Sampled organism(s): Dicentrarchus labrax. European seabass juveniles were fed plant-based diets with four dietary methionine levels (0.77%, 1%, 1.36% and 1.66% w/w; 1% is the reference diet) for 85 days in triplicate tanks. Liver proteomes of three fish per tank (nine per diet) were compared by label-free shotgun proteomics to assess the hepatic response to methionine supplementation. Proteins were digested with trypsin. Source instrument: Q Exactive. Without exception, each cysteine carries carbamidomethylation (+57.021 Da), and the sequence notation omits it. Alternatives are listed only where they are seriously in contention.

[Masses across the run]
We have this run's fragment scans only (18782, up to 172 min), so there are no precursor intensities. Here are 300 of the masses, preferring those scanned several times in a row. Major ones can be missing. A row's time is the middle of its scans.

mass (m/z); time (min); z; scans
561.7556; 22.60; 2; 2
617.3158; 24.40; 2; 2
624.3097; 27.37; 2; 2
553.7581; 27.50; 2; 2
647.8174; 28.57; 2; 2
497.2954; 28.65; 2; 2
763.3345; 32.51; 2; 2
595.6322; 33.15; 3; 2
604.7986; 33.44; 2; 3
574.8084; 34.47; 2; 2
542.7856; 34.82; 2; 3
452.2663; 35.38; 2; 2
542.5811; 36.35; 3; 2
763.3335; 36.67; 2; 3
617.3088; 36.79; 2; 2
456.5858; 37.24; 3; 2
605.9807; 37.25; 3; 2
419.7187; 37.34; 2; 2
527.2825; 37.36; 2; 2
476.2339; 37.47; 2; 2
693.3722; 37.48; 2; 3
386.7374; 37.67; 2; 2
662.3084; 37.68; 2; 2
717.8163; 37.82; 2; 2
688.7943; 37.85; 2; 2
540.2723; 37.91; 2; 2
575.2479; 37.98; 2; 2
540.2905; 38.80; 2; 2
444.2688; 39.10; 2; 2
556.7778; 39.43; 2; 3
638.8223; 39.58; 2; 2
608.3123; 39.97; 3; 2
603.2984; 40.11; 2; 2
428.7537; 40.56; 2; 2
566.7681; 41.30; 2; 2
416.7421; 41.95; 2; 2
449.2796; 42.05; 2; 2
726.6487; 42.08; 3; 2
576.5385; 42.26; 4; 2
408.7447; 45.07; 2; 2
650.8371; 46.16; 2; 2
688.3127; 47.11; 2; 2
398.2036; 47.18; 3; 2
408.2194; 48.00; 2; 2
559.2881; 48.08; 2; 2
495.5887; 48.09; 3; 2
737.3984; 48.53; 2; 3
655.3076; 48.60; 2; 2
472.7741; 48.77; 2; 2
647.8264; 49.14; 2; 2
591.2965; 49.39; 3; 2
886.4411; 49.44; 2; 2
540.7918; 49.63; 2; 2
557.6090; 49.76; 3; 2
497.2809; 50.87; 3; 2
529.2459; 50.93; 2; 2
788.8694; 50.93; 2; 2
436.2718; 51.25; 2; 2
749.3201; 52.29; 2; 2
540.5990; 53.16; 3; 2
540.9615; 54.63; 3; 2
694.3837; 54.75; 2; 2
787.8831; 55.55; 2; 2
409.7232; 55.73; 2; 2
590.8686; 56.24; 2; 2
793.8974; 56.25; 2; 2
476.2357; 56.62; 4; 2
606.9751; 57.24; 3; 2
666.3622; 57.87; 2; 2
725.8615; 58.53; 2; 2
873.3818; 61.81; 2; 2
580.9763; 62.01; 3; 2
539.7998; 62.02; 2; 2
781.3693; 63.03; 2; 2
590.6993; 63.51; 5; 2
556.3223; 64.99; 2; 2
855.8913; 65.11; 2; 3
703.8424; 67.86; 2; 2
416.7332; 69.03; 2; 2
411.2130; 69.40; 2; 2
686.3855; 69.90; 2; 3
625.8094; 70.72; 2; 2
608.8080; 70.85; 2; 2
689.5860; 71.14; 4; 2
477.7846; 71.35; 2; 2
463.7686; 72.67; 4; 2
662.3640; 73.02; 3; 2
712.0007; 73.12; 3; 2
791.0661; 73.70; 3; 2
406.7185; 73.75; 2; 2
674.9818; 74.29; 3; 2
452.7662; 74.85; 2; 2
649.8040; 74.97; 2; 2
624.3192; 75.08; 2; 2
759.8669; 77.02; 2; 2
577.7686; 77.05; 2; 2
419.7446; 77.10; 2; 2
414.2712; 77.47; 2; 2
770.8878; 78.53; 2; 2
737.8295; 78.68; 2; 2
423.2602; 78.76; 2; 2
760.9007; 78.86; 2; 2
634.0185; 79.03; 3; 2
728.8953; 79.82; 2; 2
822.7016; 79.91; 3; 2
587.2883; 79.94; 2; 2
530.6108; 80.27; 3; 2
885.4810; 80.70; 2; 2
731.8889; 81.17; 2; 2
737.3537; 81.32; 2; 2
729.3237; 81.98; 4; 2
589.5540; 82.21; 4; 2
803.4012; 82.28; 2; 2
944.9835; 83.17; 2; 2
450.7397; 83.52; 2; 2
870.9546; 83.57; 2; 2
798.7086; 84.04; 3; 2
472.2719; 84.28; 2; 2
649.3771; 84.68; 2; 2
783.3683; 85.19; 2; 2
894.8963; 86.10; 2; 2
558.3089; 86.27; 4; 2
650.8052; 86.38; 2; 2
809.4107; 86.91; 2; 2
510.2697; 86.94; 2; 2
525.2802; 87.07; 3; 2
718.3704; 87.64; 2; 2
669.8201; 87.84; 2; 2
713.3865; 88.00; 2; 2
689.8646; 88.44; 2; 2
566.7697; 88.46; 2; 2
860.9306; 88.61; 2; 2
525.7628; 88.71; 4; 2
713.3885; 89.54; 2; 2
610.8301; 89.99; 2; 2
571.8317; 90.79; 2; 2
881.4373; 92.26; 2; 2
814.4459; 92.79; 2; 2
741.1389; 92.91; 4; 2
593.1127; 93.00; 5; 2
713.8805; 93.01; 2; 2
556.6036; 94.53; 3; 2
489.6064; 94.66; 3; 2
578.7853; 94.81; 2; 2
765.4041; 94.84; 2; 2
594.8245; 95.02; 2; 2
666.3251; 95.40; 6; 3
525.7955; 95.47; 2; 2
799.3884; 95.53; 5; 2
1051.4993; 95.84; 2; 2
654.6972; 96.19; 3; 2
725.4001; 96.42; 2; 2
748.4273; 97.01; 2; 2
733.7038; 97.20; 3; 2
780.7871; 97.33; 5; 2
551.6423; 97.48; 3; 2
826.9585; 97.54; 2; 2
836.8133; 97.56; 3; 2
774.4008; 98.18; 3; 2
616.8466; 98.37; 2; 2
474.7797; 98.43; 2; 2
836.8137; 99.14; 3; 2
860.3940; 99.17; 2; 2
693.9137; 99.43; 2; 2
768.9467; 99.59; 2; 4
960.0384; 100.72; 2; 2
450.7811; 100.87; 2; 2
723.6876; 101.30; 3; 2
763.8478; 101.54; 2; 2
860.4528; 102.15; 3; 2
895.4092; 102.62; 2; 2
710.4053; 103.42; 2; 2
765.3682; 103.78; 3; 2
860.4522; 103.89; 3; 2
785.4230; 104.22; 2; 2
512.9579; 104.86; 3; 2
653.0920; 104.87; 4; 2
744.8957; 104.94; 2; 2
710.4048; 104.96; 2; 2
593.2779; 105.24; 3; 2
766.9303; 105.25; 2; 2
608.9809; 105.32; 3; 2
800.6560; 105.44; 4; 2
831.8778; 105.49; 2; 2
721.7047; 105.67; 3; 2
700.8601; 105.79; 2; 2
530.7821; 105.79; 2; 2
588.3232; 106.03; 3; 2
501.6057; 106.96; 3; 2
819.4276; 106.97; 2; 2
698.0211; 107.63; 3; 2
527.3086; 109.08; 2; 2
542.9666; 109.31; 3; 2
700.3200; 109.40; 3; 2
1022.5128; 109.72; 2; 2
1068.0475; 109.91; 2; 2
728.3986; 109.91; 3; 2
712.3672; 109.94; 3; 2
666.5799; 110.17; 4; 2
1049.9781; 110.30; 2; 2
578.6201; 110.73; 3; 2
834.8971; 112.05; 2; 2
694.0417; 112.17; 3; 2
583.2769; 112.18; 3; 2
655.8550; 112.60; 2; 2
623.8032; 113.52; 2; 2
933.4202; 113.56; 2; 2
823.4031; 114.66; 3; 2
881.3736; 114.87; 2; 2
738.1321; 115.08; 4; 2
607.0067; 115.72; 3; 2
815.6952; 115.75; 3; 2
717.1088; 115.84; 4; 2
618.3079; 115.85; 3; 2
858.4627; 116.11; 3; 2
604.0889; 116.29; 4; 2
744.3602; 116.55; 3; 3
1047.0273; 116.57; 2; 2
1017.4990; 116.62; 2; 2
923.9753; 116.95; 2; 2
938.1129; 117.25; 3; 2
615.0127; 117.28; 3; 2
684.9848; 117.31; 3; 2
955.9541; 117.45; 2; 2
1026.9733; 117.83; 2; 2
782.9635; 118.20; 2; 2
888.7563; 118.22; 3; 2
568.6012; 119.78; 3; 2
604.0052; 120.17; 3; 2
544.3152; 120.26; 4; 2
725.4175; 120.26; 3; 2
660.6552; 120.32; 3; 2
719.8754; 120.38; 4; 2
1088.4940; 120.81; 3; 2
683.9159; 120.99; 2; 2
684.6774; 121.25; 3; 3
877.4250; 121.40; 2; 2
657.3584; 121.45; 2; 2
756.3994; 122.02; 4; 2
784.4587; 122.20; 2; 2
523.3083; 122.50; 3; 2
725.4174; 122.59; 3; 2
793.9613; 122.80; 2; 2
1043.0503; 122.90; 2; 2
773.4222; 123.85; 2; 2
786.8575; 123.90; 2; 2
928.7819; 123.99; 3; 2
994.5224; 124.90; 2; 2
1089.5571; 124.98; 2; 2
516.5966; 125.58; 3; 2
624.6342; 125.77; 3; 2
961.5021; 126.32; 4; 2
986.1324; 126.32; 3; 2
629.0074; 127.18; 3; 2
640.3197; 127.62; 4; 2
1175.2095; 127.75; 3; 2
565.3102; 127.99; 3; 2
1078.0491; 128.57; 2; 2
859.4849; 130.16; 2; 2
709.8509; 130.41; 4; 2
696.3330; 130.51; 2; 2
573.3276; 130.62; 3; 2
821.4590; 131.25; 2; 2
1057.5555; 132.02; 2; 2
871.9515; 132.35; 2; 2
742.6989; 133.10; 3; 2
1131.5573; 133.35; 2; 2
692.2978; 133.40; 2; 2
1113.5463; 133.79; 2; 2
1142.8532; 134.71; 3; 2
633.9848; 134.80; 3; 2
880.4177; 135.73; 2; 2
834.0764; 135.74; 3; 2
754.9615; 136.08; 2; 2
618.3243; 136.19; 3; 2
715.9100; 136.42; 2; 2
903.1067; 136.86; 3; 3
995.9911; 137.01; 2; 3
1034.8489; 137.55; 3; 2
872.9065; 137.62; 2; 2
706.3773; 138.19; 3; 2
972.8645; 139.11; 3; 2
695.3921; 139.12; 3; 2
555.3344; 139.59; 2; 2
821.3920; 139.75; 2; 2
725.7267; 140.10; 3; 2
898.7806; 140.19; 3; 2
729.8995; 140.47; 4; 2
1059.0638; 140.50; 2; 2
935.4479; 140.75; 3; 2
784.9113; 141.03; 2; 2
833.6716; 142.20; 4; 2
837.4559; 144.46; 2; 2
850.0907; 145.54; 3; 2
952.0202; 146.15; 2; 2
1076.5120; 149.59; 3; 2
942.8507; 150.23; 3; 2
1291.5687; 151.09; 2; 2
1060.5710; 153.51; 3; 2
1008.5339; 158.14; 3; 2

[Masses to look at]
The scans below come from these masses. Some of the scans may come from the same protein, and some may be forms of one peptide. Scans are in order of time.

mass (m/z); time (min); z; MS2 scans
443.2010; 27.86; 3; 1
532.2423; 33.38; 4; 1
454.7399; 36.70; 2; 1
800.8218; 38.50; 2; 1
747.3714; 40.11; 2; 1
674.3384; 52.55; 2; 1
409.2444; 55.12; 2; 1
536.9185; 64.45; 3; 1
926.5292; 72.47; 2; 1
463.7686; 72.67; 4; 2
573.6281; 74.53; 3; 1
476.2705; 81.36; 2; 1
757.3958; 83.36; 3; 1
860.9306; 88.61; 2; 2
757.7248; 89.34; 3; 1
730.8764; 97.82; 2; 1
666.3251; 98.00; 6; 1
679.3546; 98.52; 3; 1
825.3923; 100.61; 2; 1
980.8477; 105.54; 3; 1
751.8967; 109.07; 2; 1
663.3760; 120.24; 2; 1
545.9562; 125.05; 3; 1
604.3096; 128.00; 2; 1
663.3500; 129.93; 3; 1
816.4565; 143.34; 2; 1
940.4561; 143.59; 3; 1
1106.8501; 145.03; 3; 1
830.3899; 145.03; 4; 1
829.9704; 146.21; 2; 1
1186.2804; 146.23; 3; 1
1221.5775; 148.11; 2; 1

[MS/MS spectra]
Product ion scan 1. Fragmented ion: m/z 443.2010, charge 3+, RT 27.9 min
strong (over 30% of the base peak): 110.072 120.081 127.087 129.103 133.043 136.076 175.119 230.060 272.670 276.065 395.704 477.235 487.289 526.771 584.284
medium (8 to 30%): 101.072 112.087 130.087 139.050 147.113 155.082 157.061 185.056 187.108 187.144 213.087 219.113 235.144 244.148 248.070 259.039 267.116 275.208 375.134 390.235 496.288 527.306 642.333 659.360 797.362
Ion assignments: 112.087 (R-NH3 immonium) | 133.043 (a1) | 136.076 (Y immonium) | 175.119 (y1) | 248.070 (a2) | 272.670 (y5 2+) | 276.065 (b2) | 375.134 (b3) | 395.704 (y7 2+) | 477.235 (y8 2+) | 526.771 (y9 2+) | 527.306 (y5-NH3) | 584.284 (y10 2+) | 642.333 (y6-NH3) | 659.360 (y6)
ID: CDVYMDGGVRR, probability 0.99

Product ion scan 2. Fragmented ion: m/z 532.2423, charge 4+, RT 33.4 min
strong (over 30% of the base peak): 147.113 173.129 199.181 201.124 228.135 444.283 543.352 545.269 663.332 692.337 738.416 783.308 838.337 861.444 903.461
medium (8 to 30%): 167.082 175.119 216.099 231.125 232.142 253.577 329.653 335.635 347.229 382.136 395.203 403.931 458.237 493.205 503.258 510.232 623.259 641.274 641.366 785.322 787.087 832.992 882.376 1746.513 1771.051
Ion assignments: 147.113 (y1) | 347.229 (y3) | 382.136 (internal HED) | 395.203 (b3) | 444.283 (y4) | 510.232 (b4) | 543.352 (y5) | 623.259 (b5-H2O) | 641.274 (b5) | 663.332 (y12 2+) | 783.308 (b13-H2O 2+) | 903.461 (y8)
ID: KHEDMCPSTHNMDVPSIK, probability 0.99

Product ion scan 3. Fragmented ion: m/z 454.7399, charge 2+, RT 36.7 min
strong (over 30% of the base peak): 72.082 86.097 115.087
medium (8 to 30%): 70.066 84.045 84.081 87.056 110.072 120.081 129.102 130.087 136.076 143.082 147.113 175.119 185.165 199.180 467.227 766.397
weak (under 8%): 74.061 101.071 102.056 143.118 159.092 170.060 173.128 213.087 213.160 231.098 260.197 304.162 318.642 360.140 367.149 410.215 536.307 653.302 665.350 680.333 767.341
Ion assignments: 74.061 (T immonium) | 84.045 (E-H2O immonium) | 84.081 (K-NH3 immonium) | 86.097 (L/I immonium) | 102.056 (E immonium) | 115.087 (a2) | 120.081 (F immonium) | 129.102 (y1-H2O) | 130.087 (y1-NH3) | 143.082 (b2) | 147.113 (y1) | 213.087 (internal TE-H2O) | 231.098 (internal TE) | 260.197 (y2) | 360.140 (internal TEE) | 410.215 (y7-H2O 2+) | 536.307 (y4) | 665.350 (y5) | 766.397 (y6)
ID: AATEEFIK, probability 0.99

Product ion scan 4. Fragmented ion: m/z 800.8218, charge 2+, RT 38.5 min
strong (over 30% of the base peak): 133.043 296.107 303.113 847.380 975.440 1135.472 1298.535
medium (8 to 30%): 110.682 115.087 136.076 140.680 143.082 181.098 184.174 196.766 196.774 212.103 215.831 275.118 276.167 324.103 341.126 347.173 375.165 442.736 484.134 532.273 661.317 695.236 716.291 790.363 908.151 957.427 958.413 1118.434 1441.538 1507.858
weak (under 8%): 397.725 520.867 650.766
Ion assignments: 115.087 (a2) | 133.043 (C(cam) immonium) | 136.076 (Y immonium) | 143.082 (b2) | 275.118 (a3) | 296.107 (internal CY-CO) | 303.113 (b3) | 324.103 (internal CY) | 484.134 (internal CYC) | 532.273 (y4) | 661.317 (y5) | 790.363 (y6) | 847.380 (y7) | 957.427 (y8-H2O) | 958.413 (y8-NH3) | 975.440 (y8) | 1118.434 (y9-NH3) | 1135.472 (y9) | 1298.535 (y10) | 1441.538 (y11-NH3)
ID: AACYCQGEERDEL, probability 0.99

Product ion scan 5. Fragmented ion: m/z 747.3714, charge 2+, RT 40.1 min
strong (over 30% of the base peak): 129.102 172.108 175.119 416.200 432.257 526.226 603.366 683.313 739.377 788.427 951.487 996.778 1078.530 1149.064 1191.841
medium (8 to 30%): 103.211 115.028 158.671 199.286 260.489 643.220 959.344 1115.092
Ion assignments: 172.108 (a2) | 175.119 (y1) | 432.257 (y4) | 526.226 (b5-NH3) | 788.427 (y8) | 951.487 (y9)
ID: QASQQYGEGISVAR, probability 0.90

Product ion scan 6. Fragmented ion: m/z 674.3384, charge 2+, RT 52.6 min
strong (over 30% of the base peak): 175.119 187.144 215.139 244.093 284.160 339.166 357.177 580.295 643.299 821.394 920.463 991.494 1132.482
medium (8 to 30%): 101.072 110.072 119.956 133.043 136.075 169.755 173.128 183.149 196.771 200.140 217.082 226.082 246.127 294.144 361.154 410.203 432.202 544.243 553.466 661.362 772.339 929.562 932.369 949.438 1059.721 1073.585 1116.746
Ion assignments: 133.043 (C(cam) immonium) | 175.119 (y1) | 187.144 (internal LT-CO) | 215.139 (internal LT) | 226.082 (b2-H2O) | 244.093 (b2) | 339.166 (b3-H2O) | 357.177 (b3) | 410.203 (b4-H2O) | 661.362 (y6) | 821.394 (y7) | 920.463 (y8) | 991.494 (y9)
ID: ENLAVCSNLTAR, probability 0.99

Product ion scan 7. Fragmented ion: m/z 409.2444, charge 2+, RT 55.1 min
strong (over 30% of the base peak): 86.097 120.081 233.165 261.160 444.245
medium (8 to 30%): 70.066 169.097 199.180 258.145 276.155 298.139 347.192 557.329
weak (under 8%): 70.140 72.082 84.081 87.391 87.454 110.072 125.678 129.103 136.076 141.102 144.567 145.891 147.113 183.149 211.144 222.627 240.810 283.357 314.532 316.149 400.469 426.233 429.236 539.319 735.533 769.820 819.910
Ion assignments: 70.066 (P immonium) | 84.081 (K-NH3 immonium) | 86.097 (L/I immonium) | 120.081 (F immonium) | 129.103 (y1-H2O) | 141.102 (internal PA-CO) | 147.113 (y1) | 169.097 (internal PA) | 183.149 (internal IP-CO) | 211.144 (internal IP) | 222.627 (y4 2+) | 233.165 (a2) | 258.145 (y2-H2O) | 261.160 (b2) | 276.155 (y2) | 298.139 (internal PAE) | 347.192 (y3) | 426.233 (y4-H2O) | 444.245 (y4) | 539.319 (y5-H2O) | 557.329 (y5)
ID: FIIPAEK, probability 0.99

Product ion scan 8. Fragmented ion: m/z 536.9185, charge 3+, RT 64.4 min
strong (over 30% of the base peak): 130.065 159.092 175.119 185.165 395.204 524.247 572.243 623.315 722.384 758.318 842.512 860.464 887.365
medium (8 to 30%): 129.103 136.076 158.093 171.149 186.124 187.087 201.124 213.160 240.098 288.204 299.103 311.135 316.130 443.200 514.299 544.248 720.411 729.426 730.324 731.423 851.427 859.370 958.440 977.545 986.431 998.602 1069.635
Ion assignments: 136.076 (Y immonium) | 158.093 (y1-NH3) | 159.092 (W immonium) | 175.119 (y1) | 316.130 (internal EW) | 395.204 (y3) | 443.200 (b4) | 524.247 (y4) | 544.248 (a5) | 572.243 (b5) | 623.315 (y5) | 722.384 (y6) | 730.324 (a6) | 758.318 (b6) | 851.427 (y7) | 859.370 (a7) | 887.365 (b7) | 958.440 (a8) | 986.431 (b8)
ID: RDNGEWEVVEGYR, probability 0.99
Probably co-isolated: VLEQAAGVLSKPELR (3+), giving 213.160 (b2) | 288.204 (y2) | 514.299 (y4) | 729.426 (y6) | 842.512 (y7) | 998.602 (y9) | 1069.635 (y10)

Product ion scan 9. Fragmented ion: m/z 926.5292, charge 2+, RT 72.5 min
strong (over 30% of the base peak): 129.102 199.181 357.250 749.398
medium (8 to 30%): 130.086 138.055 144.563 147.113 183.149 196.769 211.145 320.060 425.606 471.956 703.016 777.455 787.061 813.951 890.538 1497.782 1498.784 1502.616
Ion assignments: 129.102 (y1-H2O) | 130.086 (y1-NH3) | 147.113 (y1) | 183.149 (internal PI-CO) | 199.181 (a2) | 211.145 (internal PI) | 357.250 (y3) | 749.398 (y13 2+) | 777.455 (y7) | 890.538 (y8) | 1497.782 (y13) | 1498.784 (y13 M+1)
ID: IIKPCNHVLSVSFPIK, probability 0.90

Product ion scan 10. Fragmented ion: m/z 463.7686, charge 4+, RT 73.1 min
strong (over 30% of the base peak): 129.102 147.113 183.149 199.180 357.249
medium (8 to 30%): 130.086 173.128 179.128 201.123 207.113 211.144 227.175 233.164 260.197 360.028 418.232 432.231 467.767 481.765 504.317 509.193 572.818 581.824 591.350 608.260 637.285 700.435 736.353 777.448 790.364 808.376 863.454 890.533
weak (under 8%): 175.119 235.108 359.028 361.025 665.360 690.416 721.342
The same neutral mass as scan 9, in a different charge state. The peaks in common include that scan's y1, y3, y7 and y8.
Ion assignments: 129.102 (y1-H2O) | 130.086 (y1-NH3) | 147.113 (y1) | 173.128 (internal LS-CO) | 179.128 (y3 2+) | 183.149 (internal PI-CO) | 199.180 (a2) | 201.123 (internal LS) | 207.113 (internal SF-CO) | 211.144 (internal PI) | 227.175 (b2) | 235.108 (internal SF) | 260.197 (y2) | 357.249 (y3) | 432.231 (b7 2+) | 481.765 (b8 2+) | 504.317 (y4) | 509.193 (internal PCNH) | 572.818 (b10-H2O 2+) | 581.824 (b10 2+) | 591.350 (y5) | 608.260 (internal PCNHV) | 690.416 (y6) | 721.342 (internal PCNHVL) | 777.448 (y7) | 863.454 (b7) | 890.533 (y8)
ID: IIKPCNHVLSVSFPIK, probability 0.99

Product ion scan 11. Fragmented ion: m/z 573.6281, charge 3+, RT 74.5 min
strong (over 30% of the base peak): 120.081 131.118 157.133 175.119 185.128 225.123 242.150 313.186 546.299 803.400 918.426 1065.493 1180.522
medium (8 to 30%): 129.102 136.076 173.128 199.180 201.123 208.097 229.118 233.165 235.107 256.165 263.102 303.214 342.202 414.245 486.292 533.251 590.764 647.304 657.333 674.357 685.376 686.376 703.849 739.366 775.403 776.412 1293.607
Ion assignments: 120.081 (F immonium) | 157.133 (internal AL-CO) | 175.119 (y1) | 185.128 (internal AL) | 201.123 (internal LD-CO) | 225.123 (b2-NH3) | 229.118 (internal LD) | 235.107 (internal DF-CO) | 242.150 (b2) | 263.102 (internal DF) | 303.214 (y2) | 313.186 (b3) | 342.202 (internal LLD) | 414.245 (y3-H2O) | 533.251 (y9 2+) | 546.299 (y5) | 590.764 (y10 2+) | 647.304 (y11 2+) | 657.333 (y6-NH3) | 674.357 (y6) | 703.849 (y12 2+) | 739.366 (y13 2+) | 803.400 (y7) | 918.426 (y8) | 1065.493 (y9) | 1180.522 (y10) | 1293.607 (y11)
ID: LQALLDFDEQGGEKR, probability 0.99

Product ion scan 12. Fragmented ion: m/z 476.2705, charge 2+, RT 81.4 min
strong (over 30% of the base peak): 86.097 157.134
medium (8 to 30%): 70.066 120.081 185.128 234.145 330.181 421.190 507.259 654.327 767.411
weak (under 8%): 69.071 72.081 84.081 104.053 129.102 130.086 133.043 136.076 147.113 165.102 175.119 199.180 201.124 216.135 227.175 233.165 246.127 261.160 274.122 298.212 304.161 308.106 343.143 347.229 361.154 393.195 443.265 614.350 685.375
Ion assignments: 84.081 (K-NH3 immonium) | 86.097 (L/I immonium) | 120.081 (F immonium) | 129.102 (y1-H2O) | 130.086 (y1-NH3) | 133.043 (C(cam) immonium) | 147.113 (y1) | 157.134 (a2) | 185.128 (b2) | 199.180 (internal IL-CO) | 201.124 (internal IS) | 216.135 (y2-H2O) | 227.175 (internal IL) | 233.165 (internal LF-CO) | 234.145 (y2) | 246.127 (internal CI-CO) | 261.160 (internal LF) | 274.122 (internal CI) | 298.212 (b3) | 308.106 (internal FC) | 343.143 (internal CIS-H2O) | 347.229 (y3) | 361.154 (internal CIS) | 421.190 (internal LFC) | 507.259 (y4) | 654.327 (y5) | 767.411 (y6)
ID: AILFCISK, probability 0.99

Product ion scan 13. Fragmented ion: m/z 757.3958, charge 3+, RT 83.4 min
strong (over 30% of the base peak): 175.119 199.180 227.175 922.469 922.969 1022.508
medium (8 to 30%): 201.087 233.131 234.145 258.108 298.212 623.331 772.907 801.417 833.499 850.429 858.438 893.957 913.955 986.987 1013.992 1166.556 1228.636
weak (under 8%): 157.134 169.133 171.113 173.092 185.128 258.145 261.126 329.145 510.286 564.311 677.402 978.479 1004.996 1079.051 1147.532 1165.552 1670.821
Ion assignments: 157.134 (internal IA-CO) | 173.092 (internal AE-CO) | 175.119 (y1) | 185.128 (internal IA) | 199.180 (a2) | 201.087 (internal AE) | 227.175 (b2) | 258.108 (internal AEG) | 298.212 (b3) | 329.145 (internal AEGA) | 510.286 (y8 2+) | 564.311 (y4) | 623.331 (y10 2+) | 677.402 (y5) | 772.907 (y13 2+) | 801.417 (y14 2+) | 833.499 (y6) | 858.438 (y15 2+) | 893.957 (y16 2+) | 913.955 (y17-NH3 2+) | 922.469 (y17 2+) | 922.969 (y17 2+ M+1) | 978.479 (y18-NH3 2+) | 986.987 (y18 2+) | 1013.992 (y19-NH3 2+) | 1022.508 (y19 2+) | 1079.051 (y20 2+) | 1228.636 (y10-NH3)
ID: IIAEGANGPTTPEADRIFLER, probability 0.99

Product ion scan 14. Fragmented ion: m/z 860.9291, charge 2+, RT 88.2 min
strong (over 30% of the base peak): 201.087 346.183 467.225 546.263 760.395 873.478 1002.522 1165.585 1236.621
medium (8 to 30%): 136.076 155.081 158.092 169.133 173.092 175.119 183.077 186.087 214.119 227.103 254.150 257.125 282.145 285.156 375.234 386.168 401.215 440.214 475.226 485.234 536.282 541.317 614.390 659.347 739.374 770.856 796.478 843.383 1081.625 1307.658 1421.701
Ion assignments: 136.076 (Y immonium) | 158.092 (y1-NH3) | 173.092 (a2) | 175.119 (y1) | 183.077 (b2-H2O) | 186.087 (internal NA) | 201.087 (b2) | 214.119 (internal VN) | 257.125 (internal NAA) | 282.145 (b3-H2O) | 285.156 (internal AVN) | 346.183 (y3) | 467.225 (b5-H2O) | 475.226 (y4) | 485.234 (b5) | 546.263 (y5) | 659.347 (y6) | 760.395 (y7) | 873.478 (y8) | 1002.522 (y9) | 1165.585 (y10) | 1236.621 (y11) | 1307.658 (y12) | 1421.701 (y13)
ID: EAVNAAYELTLAEGNR, probability 0.99

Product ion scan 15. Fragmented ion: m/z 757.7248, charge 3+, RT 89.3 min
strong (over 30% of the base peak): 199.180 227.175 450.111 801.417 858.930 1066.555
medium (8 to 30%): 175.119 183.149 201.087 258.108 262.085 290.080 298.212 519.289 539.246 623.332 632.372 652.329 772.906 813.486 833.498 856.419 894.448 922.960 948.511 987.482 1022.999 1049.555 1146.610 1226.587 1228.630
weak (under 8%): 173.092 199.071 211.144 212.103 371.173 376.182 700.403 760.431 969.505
Relative to scan 13, the neutral mass is about 0.99 Da heavier. Shared peaks include scan 13's b2, b3, y1, y6, y10 2+, y13 2+ and y14 2+. Moved by the same mass, divided by the ion's charge: scan 13's y15 2+ to 858.930, y16 2+ to 894.448, y17 2+ to 922.960, y18 2+ to 987.482, y19 2+ to 1022.999.
Ion assignments: 173.092 (internal AE-CO) | 175.119 (y1) | 199.180 (a2) | 201.087 (internal AE) | 227.175 (b2) | 258.108 (internal AEG) | 298.212 (b3) | 623.332 (y10 2+) | 652.329 (b7-H2O) | 772.906 (y13 2+) | 801.417 (y14 2+) | 833.498 (y6) | 858.930 (y15 2+) | 894.448 (y16 2+) | 922.960 (y17 2+) | 987.482 (y18 2+) | 1022.999 (y19 2+) | 1228.630 (y10-NH3)
ID: IIAEGAN(+0.98)GPTTPEADRIFLER, probability 0.99

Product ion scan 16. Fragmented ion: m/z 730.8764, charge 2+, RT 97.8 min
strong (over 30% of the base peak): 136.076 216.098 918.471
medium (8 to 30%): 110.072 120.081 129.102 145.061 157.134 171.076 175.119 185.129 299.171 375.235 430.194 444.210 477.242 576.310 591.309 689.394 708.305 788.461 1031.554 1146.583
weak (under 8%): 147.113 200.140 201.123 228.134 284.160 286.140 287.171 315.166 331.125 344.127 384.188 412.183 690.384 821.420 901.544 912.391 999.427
Ion assignments: 145.061 (b2) | 175.119 (y1) | 201.123 (internal VT) | 216.098 (b3) | 228.134 (internal GAV) | 286.140 (internal AVD) | 287.171 (a4) | 315.166 (b4) | 375.235 (y3) | 412.183 (b5-H2O) | 430.194 (b5) | 591.309 (y5) | 690.384 (y6) | 821.420 (y7) | 918.471 (y8) | 1031.554 (y9) | 1146.583 (y10)
ID: SGAVDLPMVTDSIR, probability 0.99

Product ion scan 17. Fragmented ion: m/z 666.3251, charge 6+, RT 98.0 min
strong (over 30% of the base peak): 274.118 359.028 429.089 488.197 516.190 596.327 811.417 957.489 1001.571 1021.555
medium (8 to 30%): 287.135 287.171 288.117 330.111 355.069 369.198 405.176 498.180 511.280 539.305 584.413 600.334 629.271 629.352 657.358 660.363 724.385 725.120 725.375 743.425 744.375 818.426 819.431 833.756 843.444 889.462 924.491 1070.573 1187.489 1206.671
Ion assignments: 287.135 (internal ANT) | 287.171 (internal TGK) | 288.117 (internal ADT) | 330.111 (b3-H2O) | 369.198 (y3) | 511.280 (y10 2+) | 516.190 (b4-H2O) | 539.305 (y5) | 596.327 (y6) | 629.271 (b5-H2O) | 724.385 (y7) | 811.417 (y8) | 819.431 (y16 2+) | 1021.555 (y10) | 1206.671 (y12)
ID: EMSWIADTYANTIAHTDINAHACVTGKPISQGGIHGR, probability 0.90
Probably co-isolated: FLINVDGHFLR (2+), giving 629.352 (y5) | 744.375 (y6) | 843.444 (y7) | 957.489 (y8) | 1070.573 (y9)

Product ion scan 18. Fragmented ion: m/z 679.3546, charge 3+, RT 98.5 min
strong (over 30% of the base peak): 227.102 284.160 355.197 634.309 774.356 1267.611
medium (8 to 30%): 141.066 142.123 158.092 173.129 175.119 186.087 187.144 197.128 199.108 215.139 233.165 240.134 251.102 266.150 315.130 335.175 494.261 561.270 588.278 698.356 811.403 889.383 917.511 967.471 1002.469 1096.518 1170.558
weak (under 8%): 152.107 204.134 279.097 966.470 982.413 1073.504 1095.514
Ion assignments: 158.092 (y1-NH3) | 175.119 (y1) | 187.144 (a2) | 197.128 (b2-H2O) | 199.108 (internal PE-CO) | 215.139 (b2) | 227.102 (internal PE) | 251.102 (internal SY) | 266.150 (internal PPA) | 284.160 (b3-H2O) | 355.197 (internal PEK) | 494.261 (internal PPAID) | 588.278 (y4) | 634.309 (y10 2+) | 698.356 (y11 2+) | 774.356 (y5) | 811.403 (y13 2+) | 889.383 (y6) | 1002.469 (y7) | 1073.504 (y8) | 1170.558 (y9) | 1267.611 (y10)
ID: LTSLPEKPPAIDWSYYR, probability 0.99

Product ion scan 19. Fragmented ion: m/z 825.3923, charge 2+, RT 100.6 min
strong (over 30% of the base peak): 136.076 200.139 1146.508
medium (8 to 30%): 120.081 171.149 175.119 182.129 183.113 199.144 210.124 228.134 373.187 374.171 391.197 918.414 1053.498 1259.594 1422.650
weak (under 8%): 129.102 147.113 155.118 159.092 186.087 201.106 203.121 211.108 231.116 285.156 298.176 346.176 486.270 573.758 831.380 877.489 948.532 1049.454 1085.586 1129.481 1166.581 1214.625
Ion assignments: 136.076 (Y immonium) | 175.119 (y1) | 200.139 (a2) | 210.124 (b2-H2O) | 211.108 (b2-NH3) | 228.134 (b2) | 373.187 (b3-H2O) | 374.171 (b3-NH3) | 391.197 (b3) | 486.270 (b4-H2O) | 573.758 (y9 2+) | 831.380 (y6) | 918.414 (y7) | 1049.454 (y8) | 1129.481 (y9-NH3) | 1146.508 (y9) | 1259.594 (y10) | 1422.650 (y11)
ID: QVYLPMSYCYAVR, probability 0.99

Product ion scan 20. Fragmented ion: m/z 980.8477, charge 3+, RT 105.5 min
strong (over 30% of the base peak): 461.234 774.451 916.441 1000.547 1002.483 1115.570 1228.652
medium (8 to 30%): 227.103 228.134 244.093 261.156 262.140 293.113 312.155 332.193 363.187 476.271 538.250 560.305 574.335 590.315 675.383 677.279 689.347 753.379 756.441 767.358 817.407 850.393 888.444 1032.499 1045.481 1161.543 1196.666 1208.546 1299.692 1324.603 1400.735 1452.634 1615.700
Ion assignments: 227.103 (internal PE) | 228.134 (internal IN) | 261.156 (y2) | 312.155 (internal PVD) | 332.193 (y3) | 461.234 (y4) | 538.250 (internal PEPVD) | 560.305 (y5) | 574.335 (b5) | 675.383 (b6) | 689.347 (y6) | 756.441 (b7-H2O) | 774.451 (b7) | 817.407 (y7) | 888.444 (y8) | 1000.547 (b9) | 1002.483 (y9) | 1115.570 (y10) | 1196.666 (b11) | 1228.652 (y11) | 1299.692 (y12) | 1400.735 (y13)
ID: KFNALTVPEPVDTQTALINAQEVEANK, probability 0.99

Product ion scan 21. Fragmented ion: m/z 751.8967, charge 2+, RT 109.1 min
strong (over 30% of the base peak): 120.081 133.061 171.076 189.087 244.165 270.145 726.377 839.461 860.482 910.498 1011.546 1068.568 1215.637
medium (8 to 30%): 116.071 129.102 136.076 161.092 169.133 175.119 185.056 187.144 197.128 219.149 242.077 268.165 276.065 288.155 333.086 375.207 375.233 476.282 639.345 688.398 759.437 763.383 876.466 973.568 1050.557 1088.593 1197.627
Ion assignments: 120.081 (F immonium) | 136.076 (Y immonium) | 161.092 (a2) | 171.076 (b2-H2O) | 175.119 (y1) | 189.087 (b2) | 270.145 (b3-H2O) | 288.155 (b3) | 375.233 (y3) | 476.282 (y4) | 639.345 (y5) | 726.377 (y6) | 839.461 (y7) | 910.498 (y8) | 1011.546 (y9) | 1050.557 (y10-H2O) | 1068.568 (y10) | 1197.627 (y11-H2O) | 1215.637 (y11)
ID: STVFGTALSYTSLR, probability 0.99
Probably co-isolated: DCGYEISMGLMPK (2+), giving 244.165 (y2) | 276.065 (b2) | 333.086 (b3) | 375.207 (y3) | 763.383 (y7) | 876.466 (y8)

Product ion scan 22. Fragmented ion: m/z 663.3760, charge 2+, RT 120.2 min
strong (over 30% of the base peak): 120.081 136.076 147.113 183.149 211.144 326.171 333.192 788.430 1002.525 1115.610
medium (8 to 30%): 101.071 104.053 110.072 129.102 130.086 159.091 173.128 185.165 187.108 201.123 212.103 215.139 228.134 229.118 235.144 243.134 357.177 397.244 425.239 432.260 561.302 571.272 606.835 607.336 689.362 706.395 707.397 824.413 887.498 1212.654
Ion assignments: 101.071 (Q immonium) | 129.102 (y1-H2O) | 130.086 (y1-NH3) | 147.113 (y1) | 159.091 (W immonium) | 183.149 (a2) | 201.123 (internal LD-CO) | 211.144 (b2) | 228.134 (internal VQ) | 229.118 (internal LD) | 326.171 (internal PLD) | 333.192 (y2) | 357.177 (internal VQE) | 425.239 (internal PLDV) | 432.260 (y3) | 561.302 (y4) | 606.835 (y10 2+) | 607.336 (y10 2+ M+1) | 689.362 (y5) | 788.430 (y6) | 887.498 (y7) | 1002.525 (y8) | 1115.610 (y9) | 1212.654 (y10)
ID: IPLDVVQEVWK, probability 0.99

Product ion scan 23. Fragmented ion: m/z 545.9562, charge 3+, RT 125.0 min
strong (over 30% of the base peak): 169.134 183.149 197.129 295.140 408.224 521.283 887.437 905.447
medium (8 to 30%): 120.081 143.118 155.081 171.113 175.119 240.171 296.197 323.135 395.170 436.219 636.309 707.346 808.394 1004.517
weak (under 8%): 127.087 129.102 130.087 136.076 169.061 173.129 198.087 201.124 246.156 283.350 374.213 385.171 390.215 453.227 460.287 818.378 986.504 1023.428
Ion assignments: 120.081 (F immonium) | 127.087 (internal GP-CO) | 155.081 (internal GP) | 169.061 (b2) | 169.134 (internal PV-CO) | 175.119 (y1) | 197.129 (internal PV) | 198.087 (a3) | 246.156 (y2) | 295.140 (a4) | 296.197 (internal PVV) | 323.135 (b4) | 374.213 (y3) | 385.171 (internal PTAD) | 408.224 (a5) | 436.219 (b5) | 453.227 (y8 2+) | 521.283 (y4) | 636.309 (y5) | 707.346 (y6) | 808.394 (y7) | 887.437 (y8-H2O) | 905.447 (y8) | 986.504 (y9-H2O) | 1004.517 (y9)
ID: (-17.03)-QGGPIPVVPTADFQAR, probability 0.99

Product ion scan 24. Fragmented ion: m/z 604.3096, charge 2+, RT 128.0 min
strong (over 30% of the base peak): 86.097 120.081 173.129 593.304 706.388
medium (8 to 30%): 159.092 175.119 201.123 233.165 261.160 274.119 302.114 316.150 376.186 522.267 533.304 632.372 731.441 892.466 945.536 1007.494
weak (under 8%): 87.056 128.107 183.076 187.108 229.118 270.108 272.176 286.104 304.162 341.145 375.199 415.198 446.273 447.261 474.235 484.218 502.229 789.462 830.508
Ion assignments: 86.097 (L/I immonium) | 120.081 (F immonium) | 159.092 (W immonium) | 173.129 (a2) | 175.119 (y1) | 201.123 (b2) | 229.118 (internal ID) | 274.119 (internal DW-CO) | 302.114 (internal DW) | 304.162 (y2) | 316.150 (b3) | 375.199 (y3) | 415.198 (internal IDW) | 474.235 (a4) | 484.218 (b4-H2O) | 502.229 (b4) | 522.267 (y4) | 593.304 (y5) | 706.388 (y6) | 892.466 (y7) | 1007.494 (y8)
ID: SIDWLAFAER, probability 0.99
Probably co-isolated: FLDVVVSALSR (2+), giving 261.160 (b2) | 376.186 (b3) | 446.273 (y4) | 533.304 (y5) | 632.372 (y6) | 731.441 (y7) | 830.508 (y8) | 945.536 (y9)

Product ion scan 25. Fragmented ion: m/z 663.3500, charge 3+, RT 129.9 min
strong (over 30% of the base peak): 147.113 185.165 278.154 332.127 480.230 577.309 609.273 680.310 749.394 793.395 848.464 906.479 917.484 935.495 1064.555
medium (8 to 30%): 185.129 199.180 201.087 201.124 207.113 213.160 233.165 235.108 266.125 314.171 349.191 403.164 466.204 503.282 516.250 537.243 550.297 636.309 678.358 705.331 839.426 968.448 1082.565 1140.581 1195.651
Ion assignments: 147.113 (y1) | 185.129 (internal IA) | 185.165 (a2) | 201.087 (internal AE) | 207.113 (internal SF-CO) | 213.160 (b2) | 235.108 (internal SF) | 266.125 (internal HQ) | 278.154 (y2) | 314.171 (internal IAE) | 332.127 (internal AEM) | 349.191 (y3) | 403.164 (internal AEMA) | 466.204 (internal AEHQ) | 480.230 (y4) | 550.297 (b5) | 609.273 (y5) | 678.358 (b6) | 680.310 (y6) | 749.394 (b7) | 793.395 (y7) | 848.464 (b8) | 906.479 (y8) | 917.484 (b9-H2O) | 935.495 (b9) | 1064.555 (b10-H2O) | 1082.565 (b10) | 1140.581 (y10) | 1195.651 (b11)
ID: VIAEHQAVSFLLAEMAMK, probability 0.99

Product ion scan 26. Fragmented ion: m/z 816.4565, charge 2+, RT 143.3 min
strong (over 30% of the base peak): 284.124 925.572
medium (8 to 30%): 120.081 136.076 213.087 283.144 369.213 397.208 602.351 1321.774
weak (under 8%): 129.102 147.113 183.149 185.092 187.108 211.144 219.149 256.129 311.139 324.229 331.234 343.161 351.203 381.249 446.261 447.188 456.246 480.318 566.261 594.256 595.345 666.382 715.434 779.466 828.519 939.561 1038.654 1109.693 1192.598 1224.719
Ion assignments: 120.081 (F immonium) | 129.102 (y1-H2O) | 136.076 (Y immonium) | 147.113 (y1) | 183.149 (internal IP-CO) | 185.092 (internal PD-CO) | 211.144 (internal IP) | 213.087 (internal PD) | 283.144 (a2) | 284.124 (internal PDA) | 311.139 (b2) | 324.229 (internal IPL) | 331.234 (y3) | 343.161 (internal GVDA) | 381.249 (internal PLIG) | 397.208 (internal PDAI) | 446.261 (y4) | 480.318 (internal PLIGV) | 566.261 (a5) | 594.256 (b5) | 595.345 (internal PLIGVD) | 602.351 (y6) | 715.434 (y7) | 828.519 (y8) | 925.572 (y9) | 1038.654 (y10) | 1109.693 (y11) | 1224.719 (y12) | 1321.774 (y13)
ID: YFPDAIPLIGVDALK, probability 0.99

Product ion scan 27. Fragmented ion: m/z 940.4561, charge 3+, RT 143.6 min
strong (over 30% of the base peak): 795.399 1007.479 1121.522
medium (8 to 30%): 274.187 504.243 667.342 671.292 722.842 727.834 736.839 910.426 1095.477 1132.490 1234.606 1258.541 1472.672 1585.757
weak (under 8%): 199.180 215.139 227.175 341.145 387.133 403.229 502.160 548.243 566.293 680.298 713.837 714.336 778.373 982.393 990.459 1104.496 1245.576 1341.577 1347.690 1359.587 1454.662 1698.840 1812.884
Ion assignments: nothing assigned
ID: unknown

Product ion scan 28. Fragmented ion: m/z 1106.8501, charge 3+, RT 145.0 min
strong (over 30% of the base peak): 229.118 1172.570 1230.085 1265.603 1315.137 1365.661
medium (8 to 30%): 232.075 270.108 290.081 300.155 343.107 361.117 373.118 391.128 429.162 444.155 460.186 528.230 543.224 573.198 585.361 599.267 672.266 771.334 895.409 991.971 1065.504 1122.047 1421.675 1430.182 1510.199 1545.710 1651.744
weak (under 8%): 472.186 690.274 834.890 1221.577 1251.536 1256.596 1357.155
Ion assignments: 229.118 (b2) | 232.075 (internal AC) | 290.081 (internal CE) | 300.155 (b3) | 343.107 (internal EAC-H2O) | 361.117 (internal EAC) | 373.118 (internal CET-H2O) | 391.128 (internal CET) | 460.186 (b4) | 672.266 (b6-H2O) | 690.274 (b6) | 771.334 (b7-H2O) | 834.890 (y13 2+) | 895.409 (y7) | 991.971 (y16 2+) | 1065.504 (y17 2+) | 1122.047 (y18 2+) | 1172.570 (y19 2+) | 1221.577 (y20-NH3 2+) | 1230.085 (y20 2+) | 1251.536 (y10-NH3) | 1256.596 (y21-H2O 2+) | 1265.603 (y21 2+) | 1315.137 (y22 2+) | 1357.155 (y23-NH3 2+) | 1365.661 (y23 2+) | 1421.675 (y24-NH3 2+) | 1430.182 (y24 2+) | 1510.199 (y25 2+) | 1545.710 (y26 2+) | 1651.744 (y13-NH3)
ID: VEACETVADTLFNTVWTLGCRPYMNSQR, probability 0.90

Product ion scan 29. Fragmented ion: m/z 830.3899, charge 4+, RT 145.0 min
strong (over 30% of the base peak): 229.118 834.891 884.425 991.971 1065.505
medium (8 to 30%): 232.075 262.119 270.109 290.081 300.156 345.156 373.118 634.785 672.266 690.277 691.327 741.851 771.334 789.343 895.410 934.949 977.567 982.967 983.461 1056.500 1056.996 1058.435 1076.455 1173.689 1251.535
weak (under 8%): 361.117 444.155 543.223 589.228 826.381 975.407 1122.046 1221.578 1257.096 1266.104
The same neutral mass as scan 28, in a different charge state and at about the same time. The peaks in common include that scan's b2, b3, b6, y7, y13 2+, y16 2+, y17 2+ and y18 2+.
Ion assignments: 229.118 (b2) | 232.075 (internal AC) | 262.119 (internal FN) | 290.081 (internal CE) | 300.156 (b3) | 361.117 (internal EAC) | 589.228 (b5) | 634.785 (y10 2+) | 672.266 (b6-H2O) | 690.277 (b6) | 691.327 (y11 2+) | 741.851 (y12 2+) | 771.334 (b7-H2O) | 789.343 (b7) | 826.381 (y13-NH3 2+) | 834.891 (y13 2+) | 884.425 (y14 2+) | 895.410 (y7) | 934.949 (y15 2+) | 975.407 (b9) | 982.967 (y16-H2O 2+) | 983.461 (y16-NH3 2+) | 991.971 (y16 2+) | 1056.500 (y17-H2O 2+) | 1056.996 (y17-NH3 2+) | 1065.505 (y17 2+) | 1076.455 (b10) | 1122.046 (y18 2+) | 1221.578 (y20-NH3 2+) | 1251.535 (y10-NH3) | 1257.096 (y21-NH3 2+)
ID: VEACETVADTLFNTVWTLGCRPYMNSQR, probability 0.99

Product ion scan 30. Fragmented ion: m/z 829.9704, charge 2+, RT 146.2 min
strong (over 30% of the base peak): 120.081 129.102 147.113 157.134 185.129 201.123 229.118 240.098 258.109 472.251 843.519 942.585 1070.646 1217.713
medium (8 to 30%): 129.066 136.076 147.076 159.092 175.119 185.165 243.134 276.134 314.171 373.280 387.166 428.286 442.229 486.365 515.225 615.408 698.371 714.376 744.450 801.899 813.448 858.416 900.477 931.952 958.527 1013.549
Ion assignments: 120.081 (F immonium) | 129.066 (internal GA) | 129.102 (y1-H2O) | 147.113 (y1) | 157.134 (a2) | 185.129 (b2) | 201.123 (internal VE-CO) | 229.118 (internal VE) | 240.098 (internal EQ-H2O) | 243.134 (internal IE) | 258.109 (internal EQ) | 276.134 (internal QF) | 314.171 (b3) | 373.280 (y3) | 442.229 (b4) | 486.365 (y4) | 615.408 (y5) | 744.450 (y6) | 843.519 (y7) | 942.585 (y8) | 1070.646 (y10) | 1217.713 (y11)
ID: AIEQFGAVVEELLIK, probability 0.99

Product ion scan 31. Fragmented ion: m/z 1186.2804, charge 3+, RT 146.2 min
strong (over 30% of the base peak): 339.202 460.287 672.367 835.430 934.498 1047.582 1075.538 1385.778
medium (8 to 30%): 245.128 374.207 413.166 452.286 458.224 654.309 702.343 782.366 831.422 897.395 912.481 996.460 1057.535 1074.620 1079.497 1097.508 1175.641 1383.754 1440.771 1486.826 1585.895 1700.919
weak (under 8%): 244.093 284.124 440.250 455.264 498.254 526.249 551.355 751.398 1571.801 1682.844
Ion assignments: 244.093 (internal QD) | 245.128 (internal PF) | 284.124 (internal PGE) | 339.202 (internal PLQ) | 374.207 (internal PLY) | 413.166 (internal PGEE) | 440.250 (internal TPLQ) | 452.286 (internal PLQI) | 455.264 (internal PFPL) | 458.224 (b4) | 460.287 (y4) | 498.254 (internal PDTAL) | 526.249 (internal PGEEI) | 551.355 (internal PLQIV) | 654.309 (internal PGEEIQ) | 672.367 (y6) | 702.343 (b6) | 782.366 (b7-NH3) | 835.430 (y7) | 912.481 (b8) | 934.498 (y8) | 1047.582 (y9) | 1057.535 (b9-H2O) | 1075.538 (b9) | 1175.641 (y10) | 1385.778 (y12) | 1486.826 (y13) | 1585.895 (y14) | 1700.919 (y15)
ID: LTQDPFPLYPGEEIQQDVTPLQIVYPDTALR, probability 0.90

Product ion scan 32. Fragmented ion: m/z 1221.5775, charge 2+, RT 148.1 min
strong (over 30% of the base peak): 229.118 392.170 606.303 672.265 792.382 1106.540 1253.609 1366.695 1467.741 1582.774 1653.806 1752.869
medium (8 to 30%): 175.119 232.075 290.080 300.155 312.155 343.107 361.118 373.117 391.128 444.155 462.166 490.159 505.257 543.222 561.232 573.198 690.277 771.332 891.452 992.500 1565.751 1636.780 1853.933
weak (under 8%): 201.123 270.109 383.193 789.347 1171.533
Compared with scan 28, this peptide measures about 876.39 Da lighter. Recurring here: that scan's b2, b3 and b6.
Ion assignments: 175.119 (y1) | 201.123 (a2) | 229.118 (b2) | 232.075 (internal AC) | 290.080 (internal CE) | 300.155 (b3) | 343.107 (internal EAC-H2O) | 361.118 (internal EAC) | 373.117 (internal CET-H2O) | 391.128 (internal CET) | 392.170 (y3) | 462.166 (internal ACET) | 490.159 (internal EACE) | 505.257 (y4) | 606.303 (y5) | 672.265 (b6-H2O) | 690.277 (b6) | 771.332 (b7-H2O) | 789.347 (b7) | 792.382 (y6) | 891.452 (y7) | 992.500 (y8) | 1106.540 (y9) | 1171.533 (b11-H2O) | 1253.609 (y10) | 1366.695 (y11) | 1467.741 (y12) | 1565.751 (y13-NH3) | 1582.774 (y13) | 1636.780 (y14-NH3) | 1653.806 (y14) | 1752.869 (y15) | 1853.933 (y16)
ID: VEACETVADTLFNTVWTLGCR, probability 0.99

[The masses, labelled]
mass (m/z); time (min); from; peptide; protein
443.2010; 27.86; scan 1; CDVYMDGGVRR; hao1
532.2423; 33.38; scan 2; KHEDMCPSTHNMDVPSIK; Eukaryotic translation initiation factor 5A (A0A8C4F0L8)
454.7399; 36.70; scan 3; AATEEFIK; Fructose-bisphosphate aldolase (A0A8C4F577)
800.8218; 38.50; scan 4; AACYCQGEERDEL; PLA2G12B
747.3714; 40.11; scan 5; QASQQYGEGISVAR; zc3h7bb
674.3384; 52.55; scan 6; ENLAVCSNLTAR; zc3h7bb
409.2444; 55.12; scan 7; FIIPAEK; KMO
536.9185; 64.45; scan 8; RDNGEWEVVEGYR; glud1b
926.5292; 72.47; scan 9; IIKPCNHVLSVSFPIK; glud1b
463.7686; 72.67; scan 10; IIKPCNHVLSVSFPIK; glud1b
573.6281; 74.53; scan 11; LQALLDFDEQGGEKR; mvp
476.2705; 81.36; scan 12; AILFCISK; cfl1
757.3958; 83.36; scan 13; IIAEGANGPTTPEADRIFLER; a variant or close relative of glud1b
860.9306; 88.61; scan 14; EAVNAAYELTLAEGNR; echs1
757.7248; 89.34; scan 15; IIAEGAN(+0.98)GPTTPEADRIFLER; a variant or close relative of glud1b
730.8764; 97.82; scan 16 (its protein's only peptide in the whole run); SGAVDLPMVTDSIR; cald1a (rests on one peptide)
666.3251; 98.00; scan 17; EMSWIADTYANTIAHTDINAHACVTGKPISQGGIHGR; glud1b
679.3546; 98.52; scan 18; LTSLPEKPPAIDWSYYR; atp5pd
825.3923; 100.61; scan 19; QVYLPMSYCYAVR; lss
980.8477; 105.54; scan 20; KFNALTVPEPVDTQTALINAQEVEANK; atp5pd
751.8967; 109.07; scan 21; STVFGTALSYTSLR; lss
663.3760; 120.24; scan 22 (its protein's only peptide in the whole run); IPLDVVQEVWK; Large ribosomal subunit protein mL38 (A0A8C4DXI2) (rests on one peptide)
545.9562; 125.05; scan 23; (-17.03)-QGGPIPVVPTADFQAR; glud1b
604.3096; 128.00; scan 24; SIDWLAFAER; atp5pd
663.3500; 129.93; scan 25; VIAEHQAVSFLLAEMAMK; Medium-chain specific acyl-CoA dehydrogenase, mitochondrial (A0A8C4IVG0)
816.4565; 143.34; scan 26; YFPDAIPLIGVDALK; KMO
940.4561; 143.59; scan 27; no label; -
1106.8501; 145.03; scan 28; VEACETVADTLFNTVWTLGCRPYMNSQR; PLA2G12B
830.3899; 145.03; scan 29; VEACETVADTLFNTVWTLGCRPYMNSQR; PLA2G12B
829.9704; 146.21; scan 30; AIEQFGAVVEELLIK; acadvl
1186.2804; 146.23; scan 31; LTQDPFPLYPGEEIQQDVTPLQIVYPDTALR; mvp
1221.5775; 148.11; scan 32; VEACETVADTLFNTVWTLGCR; PLA2G12B

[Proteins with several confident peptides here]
- Scans 4, 28, 29 and 32: 3 peptides of Group XIIB secretory phospholipase A2-like protein (PLA2G12B, A0A172EAM2). These scans cover residues 172-212 of its 212 residues.
- Scans 5 and 6: 2 peptides of Zinc finger CCCH-type containing 7Bb (zc3h7bb, A0A8C4HKU2). These scans cover residues 57-70 and 583-594 of its 906 residues.
- Scans 7 and 26: 2 peptides of Kynurenine 3-monooxygenase (KMO, A0A8C4GT33). These scans cover residues 268-282 and 472-478 of its 489 residues.
- Scans 8, 9, 10, 13, 15, 17 and 23: 5 peptides of glutamate dehydrogenase [NAD(P)(+)] (glud1b, A0A8C4IDJ8) or of its close relatives.
- Scans 11 and 31: 2 peptides of Major vault protein (mvp, A0A8C4DMN4). These scans cover residues 105-150 of its 883 residues.
- Scans 18, 20 and 24: 3 peptides of ATP synthase subunit d, mitochondrial (atp5pd, A0A8P4KGJ6). These scans cover residues 10-19, 42-58 and 73-99 of its 161 residues.
- Scans 19 and 21: 2 peptides of Terpene cyclase/mutase family member (lss, A0A8C4I6W1). These scans cover residues 150-163 and 236-248 of its 735 residues.